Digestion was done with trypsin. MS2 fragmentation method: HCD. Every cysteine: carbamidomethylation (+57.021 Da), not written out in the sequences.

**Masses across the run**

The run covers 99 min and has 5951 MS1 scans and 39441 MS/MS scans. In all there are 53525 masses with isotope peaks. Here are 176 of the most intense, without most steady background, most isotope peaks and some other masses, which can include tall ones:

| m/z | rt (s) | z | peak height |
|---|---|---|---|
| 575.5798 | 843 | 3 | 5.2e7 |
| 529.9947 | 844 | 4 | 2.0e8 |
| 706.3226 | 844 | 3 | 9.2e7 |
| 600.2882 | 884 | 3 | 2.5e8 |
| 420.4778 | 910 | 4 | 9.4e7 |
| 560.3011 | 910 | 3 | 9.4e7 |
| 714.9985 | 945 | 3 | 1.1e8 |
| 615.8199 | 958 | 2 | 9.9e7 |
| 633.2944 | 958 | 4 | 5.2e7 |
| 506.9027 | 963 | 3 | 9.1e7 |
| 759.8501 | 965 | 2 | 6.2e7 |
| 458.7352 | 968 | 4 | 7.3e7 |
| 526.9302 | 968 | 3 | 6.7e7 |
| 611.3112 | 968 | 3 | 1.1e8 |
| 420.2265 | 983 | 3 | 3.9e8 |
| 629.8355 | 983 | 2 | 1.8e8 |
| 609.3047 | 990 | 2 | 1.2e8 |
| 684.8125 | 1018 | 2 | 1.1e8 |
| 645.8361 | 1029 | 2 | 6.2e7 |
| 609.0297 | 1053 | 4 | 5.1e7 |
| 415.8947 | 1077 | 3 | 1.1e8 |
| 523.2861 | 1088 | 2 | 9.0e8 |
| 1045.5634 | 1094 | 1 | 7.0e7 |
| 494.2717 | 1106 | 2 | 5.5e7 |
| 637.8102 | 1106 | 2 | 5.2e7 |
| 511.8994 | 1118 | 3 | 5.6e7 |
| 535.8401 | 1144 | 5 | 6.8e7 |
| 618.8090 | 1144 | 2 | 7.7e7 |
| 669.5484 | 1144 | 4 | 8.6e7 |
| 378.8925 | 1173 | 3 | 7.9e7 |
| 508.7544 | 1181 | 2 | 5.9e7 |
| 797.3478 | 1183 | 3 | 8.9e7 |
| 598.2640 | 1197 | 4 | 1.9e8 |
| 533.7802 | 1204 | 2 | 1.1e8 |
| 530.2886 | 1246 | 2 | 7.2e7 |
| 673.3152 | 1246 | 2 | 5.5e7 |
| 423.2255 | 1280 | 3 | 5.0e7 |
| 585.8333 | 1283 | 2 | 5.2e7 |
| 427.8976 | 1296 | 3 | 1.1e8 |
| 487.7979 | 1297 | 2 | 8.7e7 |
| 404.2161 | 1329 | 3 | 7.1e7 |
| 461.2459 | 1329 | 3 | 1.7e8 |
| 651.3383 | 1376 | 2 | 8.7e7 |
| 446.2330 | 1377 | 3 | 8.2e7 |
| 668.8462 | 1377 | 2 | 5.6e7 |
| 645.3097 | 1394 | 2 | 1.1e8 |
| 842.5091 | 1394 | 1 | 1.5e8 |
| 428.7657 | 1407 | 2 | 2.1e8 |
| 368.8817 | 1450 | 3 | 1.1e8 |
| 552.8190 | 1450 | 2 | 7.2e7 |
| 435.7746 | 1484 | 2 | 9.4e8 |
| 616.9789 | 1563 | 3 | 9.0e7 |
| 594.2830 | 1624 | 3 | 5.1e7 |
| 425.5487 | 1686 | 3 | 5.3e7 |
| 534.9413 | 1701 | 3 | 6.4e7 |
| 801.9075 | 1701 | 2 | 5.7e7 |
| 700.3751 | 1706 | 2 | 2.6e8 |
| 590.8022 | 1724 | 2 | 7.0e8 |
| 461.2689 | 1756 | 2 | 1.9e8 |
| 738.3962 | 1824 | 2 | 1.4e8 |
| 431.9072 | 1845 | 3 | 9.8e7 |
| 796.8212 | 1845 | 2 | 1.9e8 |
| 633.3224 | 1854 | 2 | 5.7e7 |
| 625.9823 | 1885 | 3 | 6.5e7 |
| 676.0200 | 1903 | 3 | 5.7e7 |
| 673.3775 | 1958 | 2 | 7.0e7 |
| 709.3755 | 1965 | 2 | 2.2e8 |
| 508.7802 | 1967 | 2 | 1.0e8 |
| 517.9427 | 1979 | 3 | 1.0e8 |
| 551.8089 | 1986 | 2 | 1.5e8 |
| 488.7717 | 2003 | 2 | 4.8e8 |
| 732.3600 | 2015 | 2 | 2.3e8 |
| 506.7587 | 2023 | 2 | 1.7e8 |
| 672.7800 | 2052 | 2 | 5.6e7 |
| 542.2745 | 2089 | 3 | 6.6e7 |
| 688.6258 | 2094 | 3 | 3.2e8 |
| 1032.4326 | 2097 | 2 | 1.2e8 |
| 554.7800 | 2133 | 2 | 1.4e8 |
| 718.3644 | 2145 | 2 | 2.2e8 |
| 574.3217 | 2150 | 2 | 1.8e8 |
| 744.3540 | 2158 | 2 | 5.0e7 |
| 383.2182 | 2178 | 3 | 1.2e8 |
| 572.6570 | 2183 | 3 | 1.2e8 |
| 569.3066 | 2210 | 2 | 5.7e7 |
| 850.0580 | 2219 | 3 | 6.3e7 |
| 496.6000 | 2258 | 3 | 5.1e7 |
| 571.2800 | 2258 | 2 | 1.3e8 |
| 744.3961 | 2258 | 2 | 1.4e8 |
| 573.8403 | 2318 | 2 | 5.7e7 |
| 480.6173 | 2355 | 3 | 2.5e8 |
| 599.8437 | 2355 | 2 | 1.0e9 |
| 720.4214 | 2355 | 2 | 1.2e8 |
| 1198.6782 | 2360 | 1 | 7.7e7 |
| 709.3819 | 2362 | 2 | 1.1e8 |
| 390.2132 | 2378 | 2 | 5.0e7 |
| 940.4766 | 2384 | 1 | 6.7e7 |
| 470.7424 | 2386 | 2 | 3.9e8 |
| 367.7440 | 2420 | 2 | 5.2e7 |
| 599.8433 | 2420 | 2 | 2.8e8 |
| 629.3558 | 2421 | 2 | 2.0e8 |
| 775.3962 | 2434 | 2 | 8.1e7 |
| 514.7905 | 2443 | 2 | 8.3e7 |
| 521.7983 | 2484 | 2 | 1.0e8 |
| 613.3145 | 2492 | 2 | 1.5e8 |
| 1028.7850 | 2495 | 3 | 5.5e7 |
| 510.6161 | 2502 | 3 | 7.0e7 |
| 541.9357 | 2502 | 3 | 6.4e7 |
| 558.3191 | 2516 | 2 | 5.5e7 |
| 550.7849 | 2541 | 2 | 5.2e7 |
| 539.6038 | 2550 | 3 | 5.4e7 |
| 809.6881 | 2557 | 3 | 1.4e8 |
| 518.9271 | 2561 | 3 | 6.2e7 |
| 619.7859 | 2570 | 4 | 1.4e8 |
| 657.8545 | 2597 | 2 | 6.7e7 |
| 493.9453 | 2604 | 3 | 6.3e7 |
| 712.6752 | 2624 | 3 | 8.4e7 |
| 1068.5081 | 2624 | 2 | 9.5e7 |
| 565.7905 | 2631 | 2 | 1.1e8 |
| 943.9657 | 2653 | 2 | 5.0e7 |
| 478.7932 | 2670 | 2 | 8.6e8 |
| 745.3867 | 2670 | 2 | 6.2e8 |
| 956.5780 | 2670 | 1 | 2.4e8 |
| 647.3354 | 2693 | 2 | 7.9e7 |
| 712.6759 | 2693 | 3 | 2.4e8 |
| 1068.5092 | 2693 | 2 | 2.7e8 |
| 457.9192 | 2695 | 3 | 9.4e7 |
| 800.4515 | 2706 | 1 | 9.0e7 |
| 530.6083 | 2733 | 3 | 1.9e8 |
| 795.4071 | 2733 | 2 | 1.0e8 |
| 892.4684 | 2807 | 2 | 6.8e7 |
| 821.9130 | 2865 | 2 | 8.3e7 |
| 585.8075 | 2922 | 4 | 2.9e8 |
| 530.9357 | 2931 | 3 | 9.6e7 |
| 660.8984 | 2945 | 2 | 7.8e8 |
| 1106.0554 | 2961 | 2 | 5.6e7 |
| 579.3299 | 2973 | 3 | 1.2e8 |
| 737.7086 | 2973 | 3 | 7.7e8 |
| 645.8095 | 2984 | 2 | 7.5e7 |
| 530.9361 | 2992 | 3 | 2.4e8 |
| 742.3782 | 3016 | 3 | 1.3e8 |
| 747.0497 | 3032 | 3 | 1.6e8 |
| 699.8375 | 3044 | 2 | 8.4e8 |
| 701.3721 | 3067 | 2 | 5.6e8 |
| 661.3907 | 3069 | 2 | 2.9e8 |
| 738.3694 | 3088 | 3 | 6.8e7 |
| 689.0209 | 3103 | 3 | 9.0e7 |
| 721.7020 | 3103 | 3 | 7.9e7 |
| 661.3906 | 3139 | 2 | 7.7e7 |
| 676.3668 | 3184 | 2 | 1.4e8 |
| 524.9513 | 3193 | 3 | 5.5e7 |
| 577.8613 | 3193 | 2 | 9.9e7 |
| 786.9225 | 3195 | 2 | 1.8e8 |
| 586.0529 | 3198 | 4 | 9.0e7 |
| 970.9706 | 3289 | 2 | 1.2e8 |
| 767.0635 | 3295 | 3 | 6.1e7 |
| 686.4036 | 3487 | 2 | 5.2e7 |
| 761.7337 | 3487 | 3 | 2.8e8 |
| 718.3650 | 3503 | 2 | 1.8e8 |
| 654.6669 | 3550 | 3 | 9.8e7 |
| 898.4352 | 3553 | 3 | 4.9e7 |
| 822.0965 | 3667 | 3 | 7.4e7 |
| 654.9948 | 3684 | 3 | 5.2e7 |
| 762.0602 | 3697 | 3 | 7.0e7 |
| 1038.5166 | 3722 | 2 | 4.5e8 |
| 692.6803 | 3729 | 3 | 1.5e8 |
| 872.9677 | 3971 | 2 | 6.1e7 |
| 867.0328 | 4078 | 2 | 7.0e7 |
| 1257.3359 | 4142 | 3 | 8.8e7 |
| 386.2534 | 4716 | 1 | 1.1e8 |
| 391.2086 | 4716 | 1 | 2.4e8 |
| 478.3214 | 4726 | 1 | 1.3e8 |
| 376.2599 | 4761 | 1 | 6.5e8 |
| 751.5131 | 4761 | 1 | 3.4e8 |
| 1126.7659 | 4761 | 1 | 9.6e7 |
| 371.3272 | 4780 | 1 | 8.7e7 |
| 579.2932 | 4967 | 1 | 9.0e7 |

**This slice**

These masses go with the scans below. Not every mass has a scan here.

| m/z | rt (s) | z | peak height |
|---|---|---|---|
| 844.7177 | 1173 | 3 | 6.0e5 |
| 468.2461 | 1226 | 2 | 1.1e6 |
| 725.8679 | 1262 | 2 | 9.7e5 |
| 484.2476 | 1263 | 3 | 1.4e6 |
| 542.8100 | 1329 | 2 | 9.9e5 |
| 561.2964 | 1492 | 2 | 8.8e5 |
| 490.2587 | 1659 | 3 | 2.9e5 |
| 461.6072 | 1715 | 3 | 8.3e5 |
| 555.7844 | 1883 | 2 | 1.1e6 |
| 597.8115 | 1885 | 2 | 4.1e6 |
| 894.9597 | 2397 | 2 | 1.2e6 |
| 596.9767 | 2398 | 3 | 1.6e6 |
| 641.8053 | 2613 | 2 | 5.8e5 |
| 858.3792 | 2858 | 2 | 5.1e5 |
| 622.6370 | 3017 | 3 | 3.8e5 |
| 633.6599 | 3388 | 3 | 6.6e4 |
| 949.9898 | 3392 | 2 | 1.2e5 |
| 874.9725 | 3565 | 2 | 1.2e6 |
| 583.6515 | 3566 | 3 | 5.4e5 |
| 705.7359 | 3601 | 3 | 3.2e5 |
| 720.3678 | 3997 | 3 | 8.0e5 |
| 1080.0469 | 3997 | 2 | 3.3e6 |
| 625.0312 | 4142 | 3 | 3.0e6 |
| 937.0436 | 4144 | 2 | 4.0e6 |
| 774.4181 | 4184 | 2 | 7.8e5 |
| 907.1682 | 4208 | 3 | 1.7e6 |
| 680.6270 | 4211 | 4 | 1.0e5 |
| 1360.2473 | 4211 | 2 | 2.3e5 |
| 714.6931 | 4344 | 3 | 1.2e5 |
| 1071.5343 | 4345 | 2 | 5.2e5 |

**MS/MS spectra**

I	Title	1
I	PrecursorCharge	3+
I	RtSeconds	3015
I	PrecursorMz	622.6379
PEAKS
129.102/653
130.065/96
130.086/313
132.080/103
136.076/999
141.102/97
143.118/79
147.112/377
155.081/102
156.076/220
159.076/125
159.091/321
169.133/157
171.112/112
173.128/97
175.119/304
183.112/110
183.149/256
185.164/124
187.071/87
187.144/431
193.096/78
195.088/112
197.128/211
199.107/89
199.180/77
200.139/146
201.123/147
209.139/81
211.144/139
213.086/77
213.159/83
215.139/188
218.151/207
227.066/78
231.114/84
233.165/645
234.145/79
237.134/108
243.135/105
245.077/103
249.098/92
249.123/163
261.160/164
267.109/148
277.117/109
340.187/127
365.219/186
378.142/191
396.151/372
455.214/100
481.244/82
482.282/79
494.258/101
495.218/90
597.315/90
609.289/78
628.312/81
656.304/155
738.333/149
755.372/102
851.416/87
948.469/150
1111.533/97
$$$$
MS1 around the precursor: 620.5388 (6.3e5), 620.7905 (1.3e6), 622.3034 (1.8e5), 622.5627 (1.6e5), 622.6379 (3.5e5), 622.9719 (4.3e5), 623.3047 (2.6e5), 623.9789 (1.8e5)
ID: FIEEHVYPLEDEFAK (99%)
Ion assignments: y1-H2O (129.102), y1-NH3 (130.086), immonium Y (136.076), y1 (147.112), y3++ (183.112), y2-H2O (200.139), y2-NH3 (201.123), y2 (218.151), a2 (233.165), b2 (261.160), internal PLE (340.187), y3 (365.219), internal EEH-H2O (378.142), internal EEH (396.151), internal PLED (455.214), y4 (494.258), internal EEHV (495.218), y5 (609.289), a5 (628.312), b5 (656.304), y6 (738.333), b6 (755.372), y7 (851.416), y8 (948.469), y9 (1111.533)

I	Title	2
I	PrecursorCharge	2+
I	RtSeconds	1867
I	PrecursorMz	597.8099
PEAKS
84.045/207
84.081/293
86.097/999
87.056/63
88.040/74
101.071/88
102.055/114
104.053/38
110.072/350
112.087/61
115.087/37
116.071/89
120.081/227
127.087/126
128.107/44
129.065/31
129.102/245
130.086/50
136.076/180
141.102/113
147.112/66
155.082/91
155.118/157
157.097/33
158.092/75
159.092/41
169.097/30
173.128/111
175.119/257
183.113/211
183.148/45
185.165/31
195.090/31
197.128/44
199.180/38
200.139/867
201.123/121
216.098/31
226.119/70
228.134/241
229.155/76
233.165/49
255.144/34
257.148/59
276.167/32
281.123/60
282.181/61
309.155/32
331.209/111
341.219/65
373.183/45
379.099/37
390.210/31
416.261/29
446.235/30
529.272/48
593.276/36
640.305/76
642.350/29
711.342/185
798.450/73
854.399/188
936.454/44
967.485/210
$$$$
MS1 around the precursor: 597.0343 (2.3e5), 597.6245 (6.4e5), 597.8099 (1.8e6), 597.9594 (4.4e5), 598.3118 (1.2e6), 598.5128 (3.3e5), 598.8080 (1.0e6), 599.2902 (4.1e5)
ID: NILE[Methyl]ASYNTR (90%)
Ion assignments: immonium L/I (86.097), a1 (87.056), immonium R-NH3 (112.087), immonium Y (136.076), y1-NH3 (158.092), y1 (175.119), a2 (200.139), internal NT (216.098), b2 (228.134), internal LE[Methyl]-CO (229.155), internal LE[Methyl] (257.148), y2 (276.167), b3 (341.219), y3-NH3 (373.183), y3 (390.210), y5 (640.305), b6 (642.350), y6 (711.342), y7 (854.399), y8 (967.485)

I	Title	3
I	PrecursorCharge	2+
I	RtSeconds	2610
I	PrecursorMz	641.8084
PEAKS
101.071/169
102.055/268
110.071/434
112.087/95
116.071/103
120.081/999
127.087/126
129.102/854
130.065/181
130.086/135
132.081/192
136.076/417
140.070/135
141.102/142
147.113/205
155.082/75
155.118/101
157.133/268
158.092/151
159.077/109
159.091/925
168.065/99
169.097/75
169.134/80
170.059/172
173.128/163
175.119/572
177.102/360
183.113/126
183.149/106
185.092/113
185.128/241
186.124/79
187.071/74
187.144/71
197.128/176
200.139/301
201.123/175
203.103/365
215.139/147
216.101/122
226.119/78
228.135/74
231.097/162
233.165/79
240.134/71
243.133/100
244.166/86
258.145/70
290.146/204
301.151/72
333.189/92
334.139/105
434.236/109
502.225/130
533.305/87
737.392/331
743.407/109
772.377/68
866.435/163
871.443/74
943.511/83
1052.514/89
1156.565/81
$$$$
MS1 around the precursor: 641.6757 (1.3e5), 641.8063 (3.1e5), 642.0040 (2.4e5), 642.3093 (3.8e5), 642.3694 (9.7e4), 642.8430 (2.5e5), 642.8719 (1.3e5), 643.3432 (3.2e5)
ID: TEWEGFVTGTR (99%)
Ion assignments: immonium E (102.055), immonium R-NH3 (112.087), immonium F (120.081), y1-NH3 (158.092), immonium W (159.091), y1 (175.119), a2 (203.103), b2 (231.097), internal VTG-H2O (240.134), internal VTG (258.145), y3 (333.189), internal EGF (334.139), y4 (434.236), y5 (533.305), y7 (737.392), y8 (866.435), y9 (1052.514)

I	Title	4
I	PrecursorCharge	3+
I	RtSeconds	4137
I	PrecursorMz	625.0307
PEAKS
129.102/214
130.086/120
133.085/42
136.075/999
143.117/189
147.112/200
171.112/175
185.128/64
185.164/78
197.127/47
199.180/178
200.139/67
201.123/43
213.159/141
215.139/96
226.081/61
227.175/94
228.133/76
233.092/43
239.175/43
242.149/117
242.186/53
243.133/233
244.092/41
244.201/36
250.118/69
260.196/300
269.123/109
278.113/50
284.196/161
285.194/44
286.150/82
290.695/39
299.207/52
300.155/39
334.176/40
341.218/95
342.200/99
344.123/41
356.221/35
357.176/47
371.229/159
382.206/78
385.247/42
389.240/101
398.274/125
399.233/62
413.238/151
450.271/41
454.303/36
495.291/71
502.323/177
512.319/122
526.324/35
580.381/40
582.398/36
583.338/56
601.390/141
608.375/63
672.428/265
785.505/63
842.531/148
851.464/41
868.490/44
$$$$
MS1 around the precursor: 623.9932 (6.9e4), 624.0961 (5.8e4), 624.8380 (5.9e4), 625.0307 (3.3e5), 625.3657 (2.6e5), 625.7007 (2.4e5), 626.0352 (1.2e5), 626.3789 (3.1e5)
ID: LLK[Carbamyl]NIENYGLAVLEIK (90%)
Ion assignments: y1-H2O (129.102), y1-NH3 (130.086), immonium Y (136.075), internal GL-CO (143.117), y1 (147.112), internal GL (171.112), internal LA (185.128), internal VL-CO (185.164), a2 (199.180), internal NI-CO (200.139), internal VL (213.159), internal IE-CO (215.139), internal EN-H2O (226.081), b2 (227.175), internal NI (228.133), internal GLA (242.149), y2-H2O (242.186), internal IE (243.133), internal EN (244.092), internal NY-CO (250.118), y2 (260.196), internal NY (278.113), internal LAV (284.196), internal K[Carbamyl]N (286.150), internal YGL (334.176), internal GLAV (341.218), internal VLE (342.200), internal NIE (357.176), y3-H2O (371.229), y3 (389.240), b3 (398.274), internal LK[Carbamyl]N (399.233), internal AVLE (413.238), b4-NH3 (495.291), y4 (502.323), b4 (512.319), y5 (601.390), b5-NH3 (608.375), y6 (672.428), y7 (785.505), y8 (842.531), b7-NH3 (851.464), b7 (868.490)

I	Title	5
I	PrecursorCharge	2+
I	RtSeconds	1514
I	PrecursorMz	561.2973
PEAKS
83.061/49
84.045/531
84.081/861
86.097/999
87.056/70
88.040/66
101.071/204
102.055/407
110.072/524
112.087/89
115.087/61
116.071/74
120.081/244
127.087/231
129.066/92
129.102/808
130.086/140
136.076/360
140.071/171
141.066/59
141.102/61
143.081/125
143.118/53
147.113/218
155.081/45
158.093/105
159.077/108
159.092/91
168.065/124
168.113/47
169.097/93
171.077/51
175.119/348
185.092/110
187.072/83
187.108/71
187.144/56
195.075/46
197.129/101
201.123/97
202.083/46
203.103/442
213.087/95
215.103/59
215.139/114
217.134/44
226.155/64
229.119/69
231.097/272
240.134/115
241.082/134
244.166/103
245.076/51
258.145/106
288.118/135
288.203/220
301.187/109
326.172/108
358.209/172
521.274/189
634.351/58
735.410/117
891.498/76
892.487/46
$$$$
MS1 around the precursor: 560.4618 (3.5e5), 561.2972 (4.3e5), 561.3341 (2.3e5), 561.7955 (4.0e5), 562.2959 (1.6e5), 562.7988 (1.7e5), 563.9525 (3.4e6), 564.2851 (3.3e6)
ID: TEGVTIYGGPK (50%); TEGVTLYGGPK (50%)
Ion assignments (top candidate): immonium E-H2O (84.045), immonium K-NH3 (84.081), immonium L/I (86.097), immonium E (102.055), y1-H2O (129.102), y1-NH3 (130.086), immonium Y (136.076), y1 (147.113), a2 (203.103), b2-H2O (213.087), y2-H2O (226.155), b2 (231.097), internal GVT-H2O (240.134), y2 (244.166), internal GVT (258.145), b3 (288.118), y3 (301.187), y4 (358.209), y5 (521.274), y6 (634.351), y7 (735.410), y9 (891.498)

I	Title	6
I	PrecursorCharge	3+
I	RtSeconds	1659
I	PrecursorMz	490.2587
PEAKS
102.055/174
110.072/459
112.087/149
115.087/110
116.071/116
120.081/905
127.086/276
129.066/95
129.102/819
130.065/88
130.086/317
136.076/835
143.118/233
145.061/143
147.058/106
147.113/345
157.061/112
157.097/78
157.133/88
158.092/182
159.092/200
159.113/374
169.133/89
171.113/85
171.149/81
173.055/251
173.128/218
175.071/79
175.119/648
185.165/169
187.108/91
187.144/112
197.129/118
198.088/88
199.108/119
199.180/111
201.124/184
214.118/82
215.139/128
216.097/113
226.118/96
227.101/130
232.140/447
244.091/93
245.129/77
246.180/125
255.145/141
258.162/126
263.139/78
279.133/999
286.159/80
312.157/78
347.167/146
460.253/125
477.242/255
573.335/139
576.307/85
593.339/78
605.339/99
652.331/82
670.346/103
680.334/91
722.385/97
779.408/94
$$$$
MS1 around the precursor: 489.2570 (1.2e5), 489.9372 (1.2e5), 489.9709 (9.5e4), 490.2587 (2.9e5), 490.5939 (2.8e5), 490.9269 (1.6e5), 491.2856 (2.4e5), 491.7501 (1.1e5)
ID: KPVDETPELLDGR (90%)
Ion assignments: immonium E (102.055), immonium R-NH3 (112.087), y1-NH3 (158.092), y1 (175.119), y2 (232.140), y3 (347.167), y4 (460.253), y5 (573.335), b6-H2O (652.331), b6 (670.346)

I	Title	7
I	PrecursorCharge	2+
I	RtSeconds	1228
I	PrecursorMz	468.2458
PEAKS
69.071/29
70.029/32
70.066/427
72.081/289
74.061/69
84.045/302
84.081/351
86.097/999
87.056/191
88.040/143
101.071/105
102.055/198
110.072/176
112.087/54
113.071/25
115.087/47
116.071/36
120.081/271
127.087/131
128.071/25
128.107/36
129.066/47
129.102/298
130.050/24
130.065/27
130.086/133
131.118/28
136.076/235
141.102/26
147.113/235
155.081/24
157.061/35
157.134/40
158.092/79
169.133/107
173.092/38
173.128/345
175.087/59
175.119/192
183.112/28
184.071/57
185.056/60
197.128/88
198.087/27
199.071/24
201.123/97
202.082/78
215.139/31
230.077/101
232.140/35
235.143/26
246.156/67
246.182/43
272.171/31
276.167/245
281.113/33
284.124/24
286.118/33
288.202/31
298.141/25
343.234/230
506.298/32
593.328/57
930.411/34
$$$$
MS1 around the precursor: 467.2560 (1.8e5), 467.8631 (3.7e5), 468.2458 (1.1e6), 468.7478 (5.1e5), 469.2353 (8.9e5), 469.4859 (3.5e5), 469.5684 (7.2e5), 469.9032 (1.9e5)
ID: NDISYPVK (99%)
Ion assignments: immonium P (70.066), immonium V (72.081), immonium K-NH3 (84.081), immonium L/I (86.097), a1 (87.056), immonium D (88.040), y1-H2O (129.102), y1-NH3 (130.086), immonium Y (136.076), y1 (147.113), internal PV-CO (169.133), internal IS-CO (173.128), internal IS-H2O (183.112), internal PV (197.128), internal IS (201.123), a2 (202.082), b2 (230.077), y2 (246.182), y3 (343.234), y4 (506.298), y5 (593.328)

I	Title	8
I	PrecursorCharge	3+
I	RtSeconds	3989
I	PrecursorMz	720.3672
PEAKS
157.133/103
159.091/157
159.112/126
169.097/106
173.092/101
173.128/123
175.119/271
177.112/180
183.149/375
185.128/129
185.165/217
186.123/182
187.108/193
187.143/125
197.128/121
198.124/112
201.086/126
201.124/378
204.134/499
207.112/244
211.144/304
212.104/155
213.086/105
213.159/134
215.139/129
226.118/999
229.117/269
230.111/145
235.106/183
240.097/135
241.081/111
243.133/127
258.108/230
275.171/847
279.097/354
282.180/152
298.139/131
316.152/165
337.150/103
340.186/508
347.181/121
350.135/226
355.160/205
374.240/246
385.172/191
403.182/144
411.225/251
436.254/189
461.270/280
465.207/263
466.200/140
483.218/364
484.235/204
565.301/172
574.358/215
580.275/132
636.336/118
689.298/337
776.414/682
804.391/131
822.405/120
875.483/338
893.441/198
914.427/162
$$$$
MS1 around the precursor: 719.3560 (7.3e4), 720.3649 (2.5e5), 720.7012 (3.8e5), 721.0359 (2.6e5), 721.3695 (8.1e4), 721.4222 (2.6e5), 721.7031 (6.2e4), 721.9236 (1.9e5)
ID: QEPQPLEAYDLVSDLSVAGK (99%)
Ion assignments: y2-H2O (186.123), y2-NH3 (187.108), y2 (204.134), a2 (230.111), b2-H2O (240.097), b2-NH3 (241.081), b2 (258.108), y3 (275.171), internal SDL-H2O (298.139), internal SDL (316.152), b3-H2O (337.150), internal PLE (340.186), internal AYD (350.135), b3 (355.160), y4 (374.240), internal SDLS (403.182), internal PLEA (411.225), internal PQPL (436.254), y5 (461.270), b4-H2O (465.207), b4 (483.218), internal PQPLE (565.301), y6 (574.358), b5 (580.275), internal PQPLEA (636.336), y8 (776.414), b7-H2O (804.391), b7 (822.405), y9 (875.483), b8 (893.441)

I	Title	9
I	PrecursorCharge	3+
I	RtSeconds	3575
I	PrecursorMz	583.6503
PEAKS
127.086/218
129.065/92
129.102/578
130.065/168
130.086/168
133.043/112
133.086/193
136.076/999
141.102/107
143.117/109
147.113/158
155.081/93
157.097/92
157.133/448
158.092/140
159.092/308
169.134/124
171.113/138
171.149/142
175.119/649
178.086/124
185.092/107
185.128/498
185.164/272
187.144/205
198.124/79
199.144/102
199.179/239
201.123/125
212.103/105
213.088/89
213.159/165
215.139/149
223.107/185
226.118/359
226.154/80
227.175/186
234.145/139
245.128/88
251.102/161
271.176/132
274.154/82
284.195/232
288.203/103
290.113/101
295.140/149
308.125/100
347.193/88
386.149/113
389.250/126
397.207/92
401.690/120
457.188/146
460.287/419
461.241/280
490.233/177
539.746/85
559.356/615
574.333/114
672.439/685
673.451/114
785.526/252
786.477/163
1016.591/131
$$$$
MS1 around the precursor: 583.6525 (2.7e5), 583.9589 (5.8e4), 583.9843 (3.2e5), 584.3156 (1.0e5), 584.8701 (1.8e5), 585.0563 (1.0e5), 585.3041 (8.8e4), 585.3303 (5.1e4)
ID: YSGLSPQCAIIVATIR (99%)
Ion assignments: immonium C(cam) (133.043), immonium Y (136.076), y1-NH3 (158.092), y1 (175.119), a2 (223.107), b2 (251.102), y2-NH3 (271.176), internal IVA (284.195), y2 (288.203), b3-H2O (290.113), b3 (308.125), internal PQC (386.149), y3 (389.250), internal PQCA (457.188), y4 (460.287), b5-H2O (490.233), y5 (559.356), y6 (672.439), y7 (785.526), y9 (1016.591)

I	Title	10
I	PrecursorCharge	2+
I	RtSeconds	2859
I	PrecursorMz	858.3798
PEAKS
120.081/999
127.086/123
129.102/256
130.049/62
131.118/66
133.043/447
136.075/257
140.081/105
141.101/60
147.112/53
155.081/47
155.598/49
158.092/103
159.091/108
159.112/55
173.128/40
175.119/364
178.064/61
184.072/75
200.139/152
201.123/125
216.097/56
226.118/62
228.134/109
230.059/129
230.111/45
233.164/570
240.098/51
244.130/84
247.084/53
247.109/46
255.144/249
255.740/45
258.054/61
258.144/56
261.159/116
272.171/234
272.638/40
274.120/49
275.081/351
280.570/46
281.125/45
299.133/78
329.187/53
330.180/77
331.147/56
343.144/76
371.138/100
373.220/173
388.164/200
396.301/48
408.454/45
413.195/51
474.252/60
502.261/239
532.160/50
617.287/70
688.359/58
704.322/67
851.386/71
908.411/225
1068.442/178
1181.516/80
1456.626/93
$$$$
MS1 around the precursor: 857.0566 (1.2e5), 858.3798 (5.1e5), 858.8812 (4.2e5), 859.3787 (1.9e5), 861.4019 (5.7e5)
ID: FICNLCGFSDETPR (99%)
Ion assignments: immonium F (120.081), immonium C(cam) (133.043), y1-NH3 (158.092), y1 (175.119), internal NL-CO (200.139), internal NL (228.134), a2 (233.164), internal CN-CO (247.084), y2-NH3 (255.144), b2 (261.159), y2 (272.171), internal IC (274.120), internal CN (275.081), y3 (373.220), internal ICN (388.164), y4 (502.261), y5 (617.287), y6 (704.322), y7 (851.386), y8 (908.411), y9 (1068.442), y10 (1181.516)

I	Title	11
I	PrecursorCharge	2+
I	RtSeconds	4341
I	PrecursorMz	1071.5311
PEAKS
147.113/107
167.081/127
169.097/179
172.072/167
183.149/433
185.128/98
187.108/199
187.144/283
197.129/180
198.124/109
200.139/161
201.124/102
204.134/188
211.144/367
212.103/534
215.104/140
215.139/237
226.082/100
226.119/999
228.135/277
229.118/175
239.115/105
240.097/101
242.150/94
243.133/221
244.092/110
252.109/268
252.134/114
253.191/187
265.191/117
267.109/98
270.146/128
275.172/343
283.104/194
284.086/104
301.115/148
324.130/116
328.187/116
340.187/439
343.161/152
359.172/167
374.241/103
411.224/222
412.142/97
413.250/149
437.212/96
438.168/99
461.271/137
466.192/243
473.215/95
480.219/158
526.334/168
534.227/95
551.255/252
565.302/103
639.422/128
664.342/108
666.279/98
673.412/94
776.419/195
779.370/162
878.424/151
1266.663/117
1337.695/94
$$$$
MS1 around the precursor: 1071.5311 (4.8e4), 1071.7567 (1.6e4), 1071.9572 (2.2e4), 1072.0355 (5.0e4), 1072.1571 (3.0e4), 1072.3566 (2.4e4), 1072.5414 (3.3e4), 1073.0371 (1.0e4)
Compared with scan 8, this peptide measures about 17.03 Da lighter. Shared peaks include scan 8's y2, y3, y4, y5 and y8. Moved by the same mass: scan 8's b4 to 466.192.
ID: [Gln->pyro-Glu]-QEPQPLEAYDLVSDLSVAGK (90%)
Ion assignments: y1 (147.113), y2-NH3 (187.108), y2 (204.134), y3 (275.172), y4 (374.241), y5 (461.271), b4 (466.192), y8 (776.419), y12 (1266.663), y13 (1337.695)

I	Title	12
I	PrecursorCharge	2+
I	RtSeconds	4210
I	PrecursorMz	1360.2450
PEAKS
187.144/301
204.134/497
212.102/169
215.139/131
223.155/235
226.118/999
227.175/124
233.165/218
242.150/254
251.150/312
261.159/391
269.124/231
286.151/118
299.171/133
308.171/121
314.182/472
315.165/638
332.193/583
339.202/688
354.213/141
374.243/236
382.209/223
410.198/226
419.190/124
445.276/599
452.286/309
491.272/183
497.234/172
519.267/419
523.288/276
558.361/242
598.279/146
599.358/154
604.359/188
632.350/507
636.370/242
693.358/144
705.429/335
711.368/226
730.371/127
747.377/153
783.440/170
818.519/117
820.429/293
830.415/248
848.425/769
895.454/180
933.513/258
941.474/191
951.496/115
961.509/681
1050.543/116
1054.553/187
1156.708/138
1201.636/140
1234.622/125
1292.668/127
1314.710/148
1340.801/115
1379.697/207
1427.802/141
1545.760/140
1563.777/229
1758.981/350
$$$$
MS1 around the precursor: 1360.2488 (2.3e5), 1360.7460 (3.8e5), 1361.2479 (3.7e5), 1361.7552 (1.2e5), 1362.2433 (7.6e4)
ID: TIDPNGLHLPSFSPSPQLIFIIQGK (99%)
Ion assignments: a2 (187.144), y2 (204.134), internal PN (212.102), b2 (215.139), internal LH-CO (223.155), internal PQ (226.118), internal LI (227.175), internal IF-CO (233.165), internal QL (242.150), internal LH (251.150), internal IF (261.159), internal PNG (269.124), internal IQG (299.171), internal GLH (308.171), y3-H2O (314.182), y3-NH3 (315.165), y3 (332.193), internal PQL (339.202), internal LIF (374.243), internal PNGL (382.209), internal PSFS (419.190), y4 (445.276), internal PQLI (452.286), internal PNGLH (519.267), internal PSPQL (523.288), y5 (558.361), b6 (598.279), internal PQLIF (599.358), internal PNGLHL (632.350), internal PSPQLI (636.370), b7-H2O (693.358), y6 (705.429), b7 (711.368), b14-NH3++ (730.371), y7 (818.519), a8 (820.429), b8-H2O (830.415), b8 (848.425), a9 (933.513), b18++ (951.496), b9 (961.509), y10 (1156.708), b12 (1292.668), y12 (1340.801), b13 (1379.697), b15-H2O (1545.760), b15 (1563.777), y16 (1758.981)

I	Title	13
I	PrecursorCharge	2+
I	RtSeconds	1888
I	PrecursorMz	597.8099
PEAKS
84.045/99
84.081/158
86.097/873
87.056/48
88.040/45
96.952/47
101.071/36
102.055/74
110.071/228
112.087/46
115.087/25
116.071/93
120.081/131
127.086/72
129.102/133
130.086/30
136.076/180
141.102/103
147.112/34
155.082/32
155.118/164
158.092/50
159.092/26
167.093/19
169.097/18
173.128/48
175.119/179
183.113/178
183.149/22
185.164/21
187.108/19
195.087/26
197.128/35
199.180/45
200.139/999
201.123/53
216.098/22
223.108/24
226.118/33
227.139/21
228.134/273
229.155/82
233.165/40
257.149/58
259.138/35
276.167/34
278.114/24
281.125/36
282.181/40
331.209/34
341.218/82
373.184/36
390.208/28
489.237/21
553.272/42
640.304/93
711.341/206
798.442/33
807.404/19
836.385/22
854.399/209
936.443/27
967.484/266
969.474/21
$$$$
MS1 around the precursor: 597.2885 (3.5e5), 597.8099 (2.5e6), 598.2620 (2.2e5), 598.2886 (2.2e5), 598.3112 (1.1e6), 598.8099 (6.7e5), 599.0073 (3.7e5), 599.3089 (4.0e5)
Same precursor as scan 2 and at about the same time. Shared peaks include that scan's b3, y1, y2, y3, y5, y6, y7 and y8.
ID: NILE[Methyl]ASYNTR (90%)
Ion assignments: immonium L/I (86.097), a1 (87.056), immonium R-NH3 (112.087), immonium Y (136.076), y1-NH3 (158.092), y1 (175.119), a2 (200.139), internal NT (216.098), b2 (228.134), internal LE[Methyl]-CO (229.155), internal LE[Methyl] (257.149), y2-NH3 (259.138), y2 (276.167), internal YN (278.114), b3 (341.218), y3-NH3 (373.184), y3 (390.208), y4 (553.272), y5 (640.304), y6 (711.341), y7-H2O (836.385), y7 (854.399), y8 (967.484)

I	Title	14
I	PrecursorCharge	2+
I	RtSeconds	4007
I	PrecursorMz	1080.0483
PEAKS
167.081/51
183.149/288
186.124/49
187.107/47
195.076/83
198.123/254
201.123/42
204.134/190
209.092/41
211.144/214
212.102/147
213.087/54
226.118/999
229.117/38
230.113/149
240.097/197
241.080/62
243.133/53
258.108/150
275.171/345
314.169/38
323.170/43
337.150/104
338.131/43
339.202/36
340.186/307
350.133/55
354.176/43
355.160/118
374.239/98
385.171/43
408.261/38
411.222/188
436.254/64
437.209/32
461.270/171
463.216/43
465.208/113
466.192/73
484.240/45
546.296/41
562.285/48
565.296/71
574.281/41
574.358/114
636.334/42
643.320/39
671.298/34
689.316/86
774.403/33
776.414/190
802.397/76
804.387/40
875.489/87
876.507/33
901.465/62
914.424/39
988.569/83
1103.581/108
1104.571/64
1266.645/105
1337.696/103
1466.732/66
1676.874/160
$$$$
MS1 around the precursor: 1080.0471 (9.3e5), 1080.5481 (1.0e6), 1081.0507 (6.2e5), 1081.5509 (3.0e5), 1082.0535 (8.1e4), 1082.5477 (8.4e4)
The same neutral mass as scan 8, in a different charge state and at about the same time. Shared peaks include that scan's b3, y2, y3, y4, y5, y6, y8 and y9.
ID: QEPQPLEAYDLVSDLSVAGK (99%)
Ion assignments: internal PL-CO (183.149), y2-H2O (186.124), y2-NH3 (187.107), internal PQ-CO (198.123), internal LS (201.123), y2 (204.134), internal PL (211.144), internal PQ (226.118), internal DL (229.117), a2 (230.113), b2-H2O (240.097), b2-NH3 (241.080), internal LE (243.133), b2 (258.108), y3 (275.171), internal LEA (314.169), internal PQP (323.170), b3-H2O (337.150), b3-NH3 (338.131), internal QPL (339.202), internal PLE (340.186), internal AYD (350.133), b3 (355.160), y4 (374.239), internal PLEA (411.222), internal PQPL (436.254), y5 (461.270), internal AYDL (463.216), b4-H2O (465.208), b4-NH3 (466.192), internal PQPLE (565.296), y6 (574.358), internal PQPLEA (636.334), internal PLEAYD (689.316), y8 (776.414), b7-H2O (804.387), y9 (875.489), y10 (988.569), y11 (1103.581), y12 (1266.645), y13 (1337.696), y14 (1466.732), y16 (1676.874)

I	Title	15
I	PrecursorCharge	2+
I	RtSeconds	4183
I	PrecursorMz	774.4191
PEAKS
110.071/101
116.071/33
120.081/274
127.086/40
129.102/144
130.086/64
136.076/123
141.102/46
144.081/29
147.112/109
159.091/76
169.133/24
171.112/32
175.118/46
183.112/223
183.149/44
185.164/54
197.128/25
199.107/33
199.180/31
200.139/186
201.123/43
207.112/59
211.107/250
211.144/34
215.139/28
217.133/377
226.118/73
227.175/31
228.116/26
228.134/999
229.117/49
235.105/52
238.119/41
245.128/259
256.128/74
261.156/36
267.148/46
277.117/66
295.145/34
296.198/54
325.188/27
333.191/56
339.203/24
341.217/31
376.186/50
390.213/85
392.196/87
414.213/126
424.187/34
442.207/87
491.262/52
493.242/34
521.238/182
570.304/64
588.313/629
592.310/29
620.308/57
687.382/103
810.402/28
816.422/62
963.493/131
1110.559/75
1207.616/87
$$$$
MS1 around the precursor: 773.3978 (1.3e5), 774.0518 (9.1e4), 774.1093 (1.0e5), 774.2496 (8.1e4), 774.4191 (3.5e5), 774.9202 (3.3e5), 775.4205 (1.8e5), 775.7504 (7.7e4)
ID: LNLPFFEVPTGWK (99%)
Ion assignments: immonium F (120.081), y1-H2O (129.102), y1-NH3 (130.086), y1 (147.112), immonium W (159.091), internal VP-CO (169.133), internal PT-CO (171.112), internal LP-CO (183.149), internal VP (197.128), internal PT (199.107), a2 (200.139), internal EV-CO (201.123), b2-NH3 (211.107), internal LP (211.144), internal PF-CO (217.133), b2 (228.134), internal EV (229.117), internal PTG-H2O (238.119), internal PF (245.128), internal PTG (256.128), internal FF-CO (267.148), internal FE (277.117), internal FF (295.145), internal NLP (325.188), y2 (333.191), b3 (341.217), internal FEV (376.186), y3 (390.213), internal PFF (392.196), internal FFE (424.187), internal PTGW (442.207), y4 (491.262), internal PFFE (521.238), y5-H2O (570.304), y5 (588.313), internal PFFEV (620.308), y6 (687.382), y7 (816.422), y8 (963.493), y9 (1110.559), y10 (1207.616)

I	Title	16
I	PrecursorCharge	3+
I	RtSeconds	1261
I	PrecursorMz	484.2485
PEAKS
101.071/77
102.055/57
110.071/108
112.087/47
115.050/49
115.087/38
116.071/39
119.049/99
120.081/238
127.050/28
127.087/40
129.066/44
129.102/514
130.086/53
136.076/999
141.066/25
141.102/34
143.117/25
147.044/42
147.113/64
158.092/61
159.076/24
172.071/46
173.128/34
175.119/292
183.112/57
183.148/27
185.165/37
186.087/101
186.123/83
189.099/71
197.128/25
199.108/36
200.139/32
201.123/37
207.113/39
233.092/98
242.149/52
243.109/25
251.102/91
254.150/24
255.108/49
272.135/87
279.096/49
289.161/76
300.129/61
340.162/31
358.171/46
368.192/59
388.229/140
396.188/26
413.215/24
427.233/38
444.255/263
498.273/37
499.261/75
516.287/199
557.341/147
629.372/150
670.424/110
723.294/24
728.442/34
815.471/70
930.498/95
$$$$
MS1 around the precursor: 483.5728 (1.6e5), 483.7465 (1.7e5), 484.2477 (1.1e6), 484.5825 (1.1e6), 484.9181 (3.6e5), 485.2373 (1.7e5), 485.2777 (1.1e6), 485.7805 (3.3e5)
ID: YDGGKDSVLQVNR (99%)
Ion assignments: immonium Q (101.071), immonium R-NH3 (112.087), internal GG (115.050), immonium Y (136.076), y1-NH3 (158.092), y1 (175.119), internal GK (186.123), internal LQ (242.149), a2 (251.102), y2-NH3 (272.135), b2 (279.096), y2 (289.161), internal DGGK (358.171), y3 (388.229), y4-H2O (498.273), y4-NH3 (499.261), y4 (516.287), y5 (629.372), b7 (723.294), y6 (728.442), y7 (815.471), y8 (930.498)

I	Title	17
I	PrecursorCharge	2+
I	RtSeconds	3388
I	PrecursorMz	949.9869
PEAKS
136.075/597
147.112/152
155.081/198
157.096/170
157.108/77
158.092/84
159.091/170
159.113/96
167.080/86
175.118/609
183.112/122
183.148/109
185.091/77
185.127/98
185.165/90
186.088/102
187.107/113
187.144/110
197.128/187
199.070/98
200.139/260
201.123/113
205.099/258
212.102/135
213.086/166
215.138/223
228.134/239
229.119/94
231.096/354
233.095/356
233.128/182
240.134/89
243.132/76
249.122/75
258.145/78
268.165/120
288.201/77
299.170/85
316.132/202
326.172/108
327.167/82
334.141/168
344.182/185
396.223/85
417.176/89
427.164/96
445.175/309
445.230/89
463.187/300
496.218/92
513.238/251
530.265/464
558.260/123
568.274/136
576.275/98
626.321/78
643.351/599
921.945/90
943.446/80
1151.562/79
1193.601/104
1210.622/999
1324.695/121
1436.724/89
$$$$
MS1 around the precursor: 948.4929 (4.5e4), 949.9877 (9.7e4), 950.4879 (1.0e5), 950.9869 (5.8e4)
ID: TMTEIIPGLQGDIPGNSR (99%)
Ion assignments: internal PG (155.081), y1-H2O (157.108), y1-NH3 (158.092), y1 (175.118), internal QG (186.088), internal DI-CO (201.123), a2 (205.099), internal TE-H2O (213.086), internal EI-CO (215.138), internal DI (229.119), internal TE (231.096), b2 (233.095), internal EI (243.132), internal IPG (268.165), internal GLQ (299.170), b3-H2O (316.132), internal DIP (326.172), b3 (334.141), internal TEI (344.182), internal PGLQ (396.223), b4-H2O (445.175), b4 (463.187), y5-NH3 (513.238), y5 (530.265), b5-H2O (558.260), internal PGLQGD (568.274), b5 (576.275), y6-NH3 (626.321), y6 (643.351), y9 (943.446), y12-NH3 (1193.601), y12 (1210.622)

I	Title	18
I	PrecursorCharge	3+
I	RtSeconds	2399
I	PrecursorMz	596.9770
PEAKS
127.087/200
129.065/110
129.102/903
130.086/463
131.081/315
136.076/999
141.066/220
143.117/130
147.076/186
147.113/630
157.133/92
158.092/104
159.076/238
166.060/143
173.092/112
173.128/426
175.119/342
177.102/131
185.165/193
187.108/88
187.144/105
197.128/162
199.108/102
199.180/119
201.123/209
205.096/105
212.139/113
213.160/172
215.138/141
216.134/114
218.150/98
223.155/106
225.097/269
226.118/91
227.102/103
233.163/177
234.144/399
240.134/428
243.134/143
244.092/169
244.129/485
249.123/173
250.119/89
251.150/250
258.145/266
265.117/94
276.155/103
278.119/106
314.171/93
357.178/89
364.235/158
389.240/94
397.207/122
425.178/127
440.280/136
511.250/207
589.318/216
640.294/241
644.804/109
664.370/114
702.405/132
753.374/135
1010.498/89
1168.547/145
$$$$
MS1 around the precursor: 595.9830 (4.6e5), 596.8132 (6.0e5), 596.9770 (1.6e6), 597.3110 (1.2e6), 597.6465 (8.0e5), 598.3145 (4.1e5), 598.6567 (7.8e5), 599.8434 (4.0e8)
ID: GTVLIHSAEQLENYSK (99%)
Ion assignments: y1-H2O (129.102), y1-NH3 (130.086), a2 (131.081), immonium Y (136.076), b2-H2O (141.066), y1 (147.113), b2 (159.076), y3++ (199.108), y2-H2O (216.134), y2 (234.144), b3-H2O (240.134), b3 (258.145), internal LEN (357.178), internal LIH (364.235), y3 (397.207), internal HSAE (425.178), y4 (511.250), y5 (640.294), y6 (753.374), y10 (1168.547)

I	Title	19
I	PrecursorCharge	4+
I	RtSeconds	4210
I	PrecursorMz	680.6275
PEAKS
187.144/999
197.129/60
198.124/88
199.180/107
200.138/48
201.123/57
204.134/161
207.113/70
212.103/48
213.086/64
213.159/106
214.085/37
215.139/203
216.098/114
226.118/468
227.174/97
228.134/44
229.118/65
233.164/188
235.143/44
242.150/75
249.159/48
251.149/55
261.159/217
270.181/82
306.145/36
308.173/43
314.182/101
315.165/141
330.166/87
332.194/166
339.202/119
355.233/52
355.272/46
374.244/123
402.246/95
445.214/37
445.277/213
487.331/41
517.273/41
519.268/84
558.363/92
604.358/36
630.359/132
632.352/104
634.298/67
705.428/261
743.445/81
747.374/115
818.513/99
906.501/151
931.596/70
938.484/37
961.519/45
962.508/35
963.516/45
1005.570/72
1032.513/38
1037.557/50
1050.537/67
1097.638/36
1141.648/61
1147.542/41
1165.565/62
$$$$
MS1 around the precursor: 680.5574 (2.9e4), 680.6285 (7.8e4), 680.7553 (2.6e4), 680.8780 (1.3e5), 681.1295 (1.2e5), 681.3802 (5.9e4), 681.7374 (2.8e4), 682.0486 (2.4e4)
Same neutral mass as scan 12, at another charge and at about the same time. The peaks in common include scan 12's b2, y2, y3, y4, y5, y6 and y7.
ID: TIDPNGLHLPSFSPSPQLIFIIQGK (90%)
Ion assignments: a2 (187.144), b2-H2O (197.129), y2 (204.134), b2 (215.139), internal GLH (308.173), y3-H2O (314.182), y3-NH3 (315.165), b3 (330.166), y3 (332.194), internal PQL (339.202), internal QLI (355.233), internal LIF (374.244), y4 (445.277), internal LIFI (487.331), internal PNGLH (519.268), y5 (558.363), internal PNGLHL (632.352), y6 (705.428), y7 (818.513), y8 (931.596)
Likely also present: VLGLPDTGGQVVYILDQVR, 3+, precursor 681.38. Ions: b2 (213.159), b3 (270.181), y3 (402.246), y4 (517.273), y5 (630.359), y6 (743.445), y7 (906.501), y8 (1005.570), b11 (1037.557)

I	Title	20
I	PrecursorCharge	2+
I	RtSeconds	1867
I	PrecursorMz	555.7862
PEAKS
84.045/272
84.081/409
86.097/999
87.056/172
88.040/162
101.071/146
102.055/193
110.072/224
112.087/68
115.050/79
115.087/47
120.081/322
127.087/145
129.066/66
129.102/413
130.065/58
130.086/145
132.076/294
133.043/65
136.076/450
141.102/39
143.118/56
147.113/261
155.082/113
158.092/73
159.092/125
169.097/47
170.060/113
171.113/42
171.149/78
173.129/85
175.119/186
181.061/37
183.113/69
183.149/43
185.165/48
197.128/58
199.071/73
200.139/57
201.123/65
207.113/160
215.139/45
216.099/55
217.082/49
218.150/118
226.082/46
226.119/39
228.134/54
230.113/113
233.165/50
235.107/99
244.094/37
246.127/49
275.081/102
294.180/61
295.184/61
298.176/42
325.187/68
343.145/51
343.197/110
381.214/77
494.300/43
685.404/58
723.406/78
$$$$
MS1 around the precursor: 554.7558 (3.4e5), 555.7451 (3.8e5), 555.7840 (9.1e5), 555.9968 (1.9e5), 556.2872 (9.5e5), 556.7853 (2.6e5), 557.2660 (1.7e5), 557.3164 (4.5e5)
ID: NCLTQLYAK (99%)
Ion assignments: immonium Q-NH3 (84.045), immonium K-NH3 (84.081), immonium L/I (86.097), a1 (87.056), immonium Q (101.071), y1-H2O (129.102), y1-NH3 (130.086), immonium C(cam) (133.043), immonium Y (136.076), y1 (147.113), y2-H2O (200.139), y2-NH3 (201.123), y2 (218.150), b2 (275.081), internal LTQ-H2O (325.187), internal LTQ (343.197), y3 (381.214), y4 (494.300), y6 (723.406)

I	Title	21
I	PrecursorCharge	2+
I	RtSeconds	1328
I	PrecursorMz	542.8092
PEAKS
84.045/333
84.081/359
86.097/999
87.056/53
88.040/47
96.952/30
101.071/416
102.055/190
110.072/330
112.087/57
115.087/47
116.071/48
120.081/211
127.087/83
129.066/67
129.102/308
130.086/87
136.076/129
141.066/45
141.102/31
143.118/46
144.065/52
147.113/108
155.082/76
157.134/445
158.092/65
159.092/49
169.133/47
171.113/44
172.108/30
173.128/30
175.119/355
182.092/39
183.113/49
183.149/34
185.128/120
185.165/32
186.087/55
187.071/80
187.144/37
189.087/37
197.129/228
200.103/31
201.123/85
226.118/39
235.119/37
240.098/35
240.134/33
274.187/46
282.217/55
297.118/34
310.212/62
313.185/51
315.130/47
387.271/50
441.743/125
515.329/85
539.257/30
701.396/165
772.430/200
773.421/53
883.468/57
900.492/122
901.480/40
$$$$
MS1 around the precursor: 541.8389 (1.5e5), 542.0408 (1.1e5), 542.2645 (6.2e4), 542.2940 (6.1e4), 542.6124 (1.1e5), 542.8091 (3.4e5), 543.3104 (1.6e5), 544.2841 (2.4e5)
ID: AIQAGEQLVR (50%); ALQAGEQLVR (50%)
Ion assignments (top candidate): immonium E-H2O (84.045), immonium L/I (86.097), immonium Q (101.071), immonium E (102.055), immonium R-NH3 (112.087), a2 (157.134), y1-NH3 (158.092), y1 (175.119), b2 (185.128), y2 (274.187), internal GEQ-H2O (297.118), b3 (313.185), internal GEQ (315.130), y3 (387.271), y8-H2O++ (441.743), y4 (515.329), y6 (701.396), y7 (772.430), y8-NH3 (883.468), y8 (900.492)

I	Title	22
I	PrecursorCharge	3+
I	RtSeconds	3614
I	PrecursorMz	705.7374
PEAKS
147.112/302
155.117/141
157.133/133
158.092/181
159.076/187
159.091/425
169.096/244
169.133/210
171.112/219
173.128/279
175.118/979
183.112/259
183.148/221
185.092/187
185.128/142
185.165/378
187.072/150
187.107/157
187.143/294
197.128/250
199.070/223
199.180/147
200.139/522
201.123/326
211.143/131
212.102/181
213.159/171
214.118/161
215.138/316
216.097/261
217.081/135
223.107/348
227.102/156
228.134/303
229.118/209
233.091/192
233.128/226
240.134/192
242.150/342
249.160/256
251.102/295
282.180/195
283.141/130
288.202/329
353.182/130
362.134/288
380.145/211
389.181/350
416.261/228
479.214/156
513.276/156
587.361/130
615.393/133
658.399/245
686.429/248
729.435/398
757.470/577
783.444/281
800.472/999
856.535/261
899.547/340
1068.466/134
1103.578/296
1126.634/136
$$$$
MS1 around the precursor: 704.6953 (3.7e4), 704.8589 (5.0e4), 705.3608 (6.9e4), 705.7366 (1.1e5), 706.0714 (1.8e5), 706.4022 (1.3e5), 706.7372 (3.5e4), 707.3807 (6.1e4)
ID: YSEVKPALTNLVAAAK[Carbamyl]QIR (90%)
Ion assignments: y1-NH3 (158.092), y1 (175.118), internal AAA (214.118), a2 (223.107), b2-H2O (233.091), internal VAA (242.150), b2 (251.102), internal PAL (282.180), y2 (288.202), b3-H2O (362.134), b3 (380.145), y3 (416.261), b4 (479.214), y4 (587.361), y5 (658.399), y6 (729.435), y7-NH3 (783.444), y7 (800.472), y8 (899.547), b10 (1103.578)

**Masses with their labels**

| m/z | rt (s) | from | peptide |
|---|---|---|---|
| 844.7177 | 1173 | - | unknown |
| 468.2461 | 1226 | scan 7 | NDISYPVK |
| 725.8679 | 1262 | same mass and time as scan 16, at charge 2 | YDGGKDSVLQVNR |
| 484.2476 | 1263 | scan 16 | YDGGKDSVLQVNR |
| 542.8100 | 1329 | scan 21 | AIQAGEQLVR (I or L uncertain) |
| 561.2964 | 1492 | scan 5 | TEGVTIYGGPK (I or L uncertain) |
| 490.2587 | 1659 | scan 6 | KPVDETPELLDGR |
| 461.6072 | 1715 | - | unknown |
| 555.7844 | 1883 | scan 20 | NCLTQLYAK |
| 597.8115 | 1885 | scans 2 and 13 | NILE[Methyl]ASYNTR |
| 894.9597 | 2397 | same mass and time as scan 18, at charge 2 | GTVLIHSAEQLENYSK |
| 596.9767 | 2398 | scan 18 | GTVLIHSAEQLENYSK |
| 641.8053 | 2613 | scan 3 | TEWEGFVTGTR |
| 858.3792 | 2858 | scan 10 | FICNLCGFSDETPR |
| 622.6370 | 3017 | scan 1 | FIEEHVYPLEDEFAK |
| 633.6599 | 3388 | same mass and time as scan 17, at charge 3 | TMTEIIPGLQGDIPGNSR |
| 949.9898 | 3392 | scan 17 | TMTEIIPGLQGDIPGNSR |
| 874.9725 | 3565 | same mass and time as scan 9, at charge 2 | YSGLSPQCAIIVATIR |
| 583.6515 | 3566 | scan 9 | YSGLSPQCAIIVATIR |
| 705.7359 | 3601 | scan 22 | YSEVKPALTNLVAAAK[Carbamyl]QIR |
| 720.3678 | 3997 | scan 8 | QEPQPLEAYDLVSDLSVAGK |
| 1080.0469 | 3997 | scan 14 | QEPQPLEAYDLVSDLSVAGK |
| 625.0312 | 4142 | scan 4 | LLK[Carbamyl]NIENYGLAVLEIK |
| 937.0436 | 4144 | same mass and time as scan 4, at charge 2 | LLK[Carbamyl]NIENYGLAVLEIK |
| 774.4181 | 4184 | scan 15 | LNLPFFEVPTGWK |
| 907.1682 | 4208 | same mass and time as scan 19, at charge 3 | TIDPNGLHLPSFSPSPQLIFIIQGK |
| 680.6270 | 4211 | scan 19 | TIDPNGLHLPSFSPSPQLIFIIQGK |
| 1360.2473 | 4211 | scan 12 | TIDPNGLHLPSFSPSPQLIFIIQGK |
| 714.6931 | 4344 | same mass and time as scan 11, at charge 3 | [Gln->pyro-Glu]-QEPQPLEAYDLVSDLSVAGK |
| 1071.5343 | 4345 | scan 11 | [Gln->pyro-Glu]-QEPQPLEAYDLVSDLSVAGK |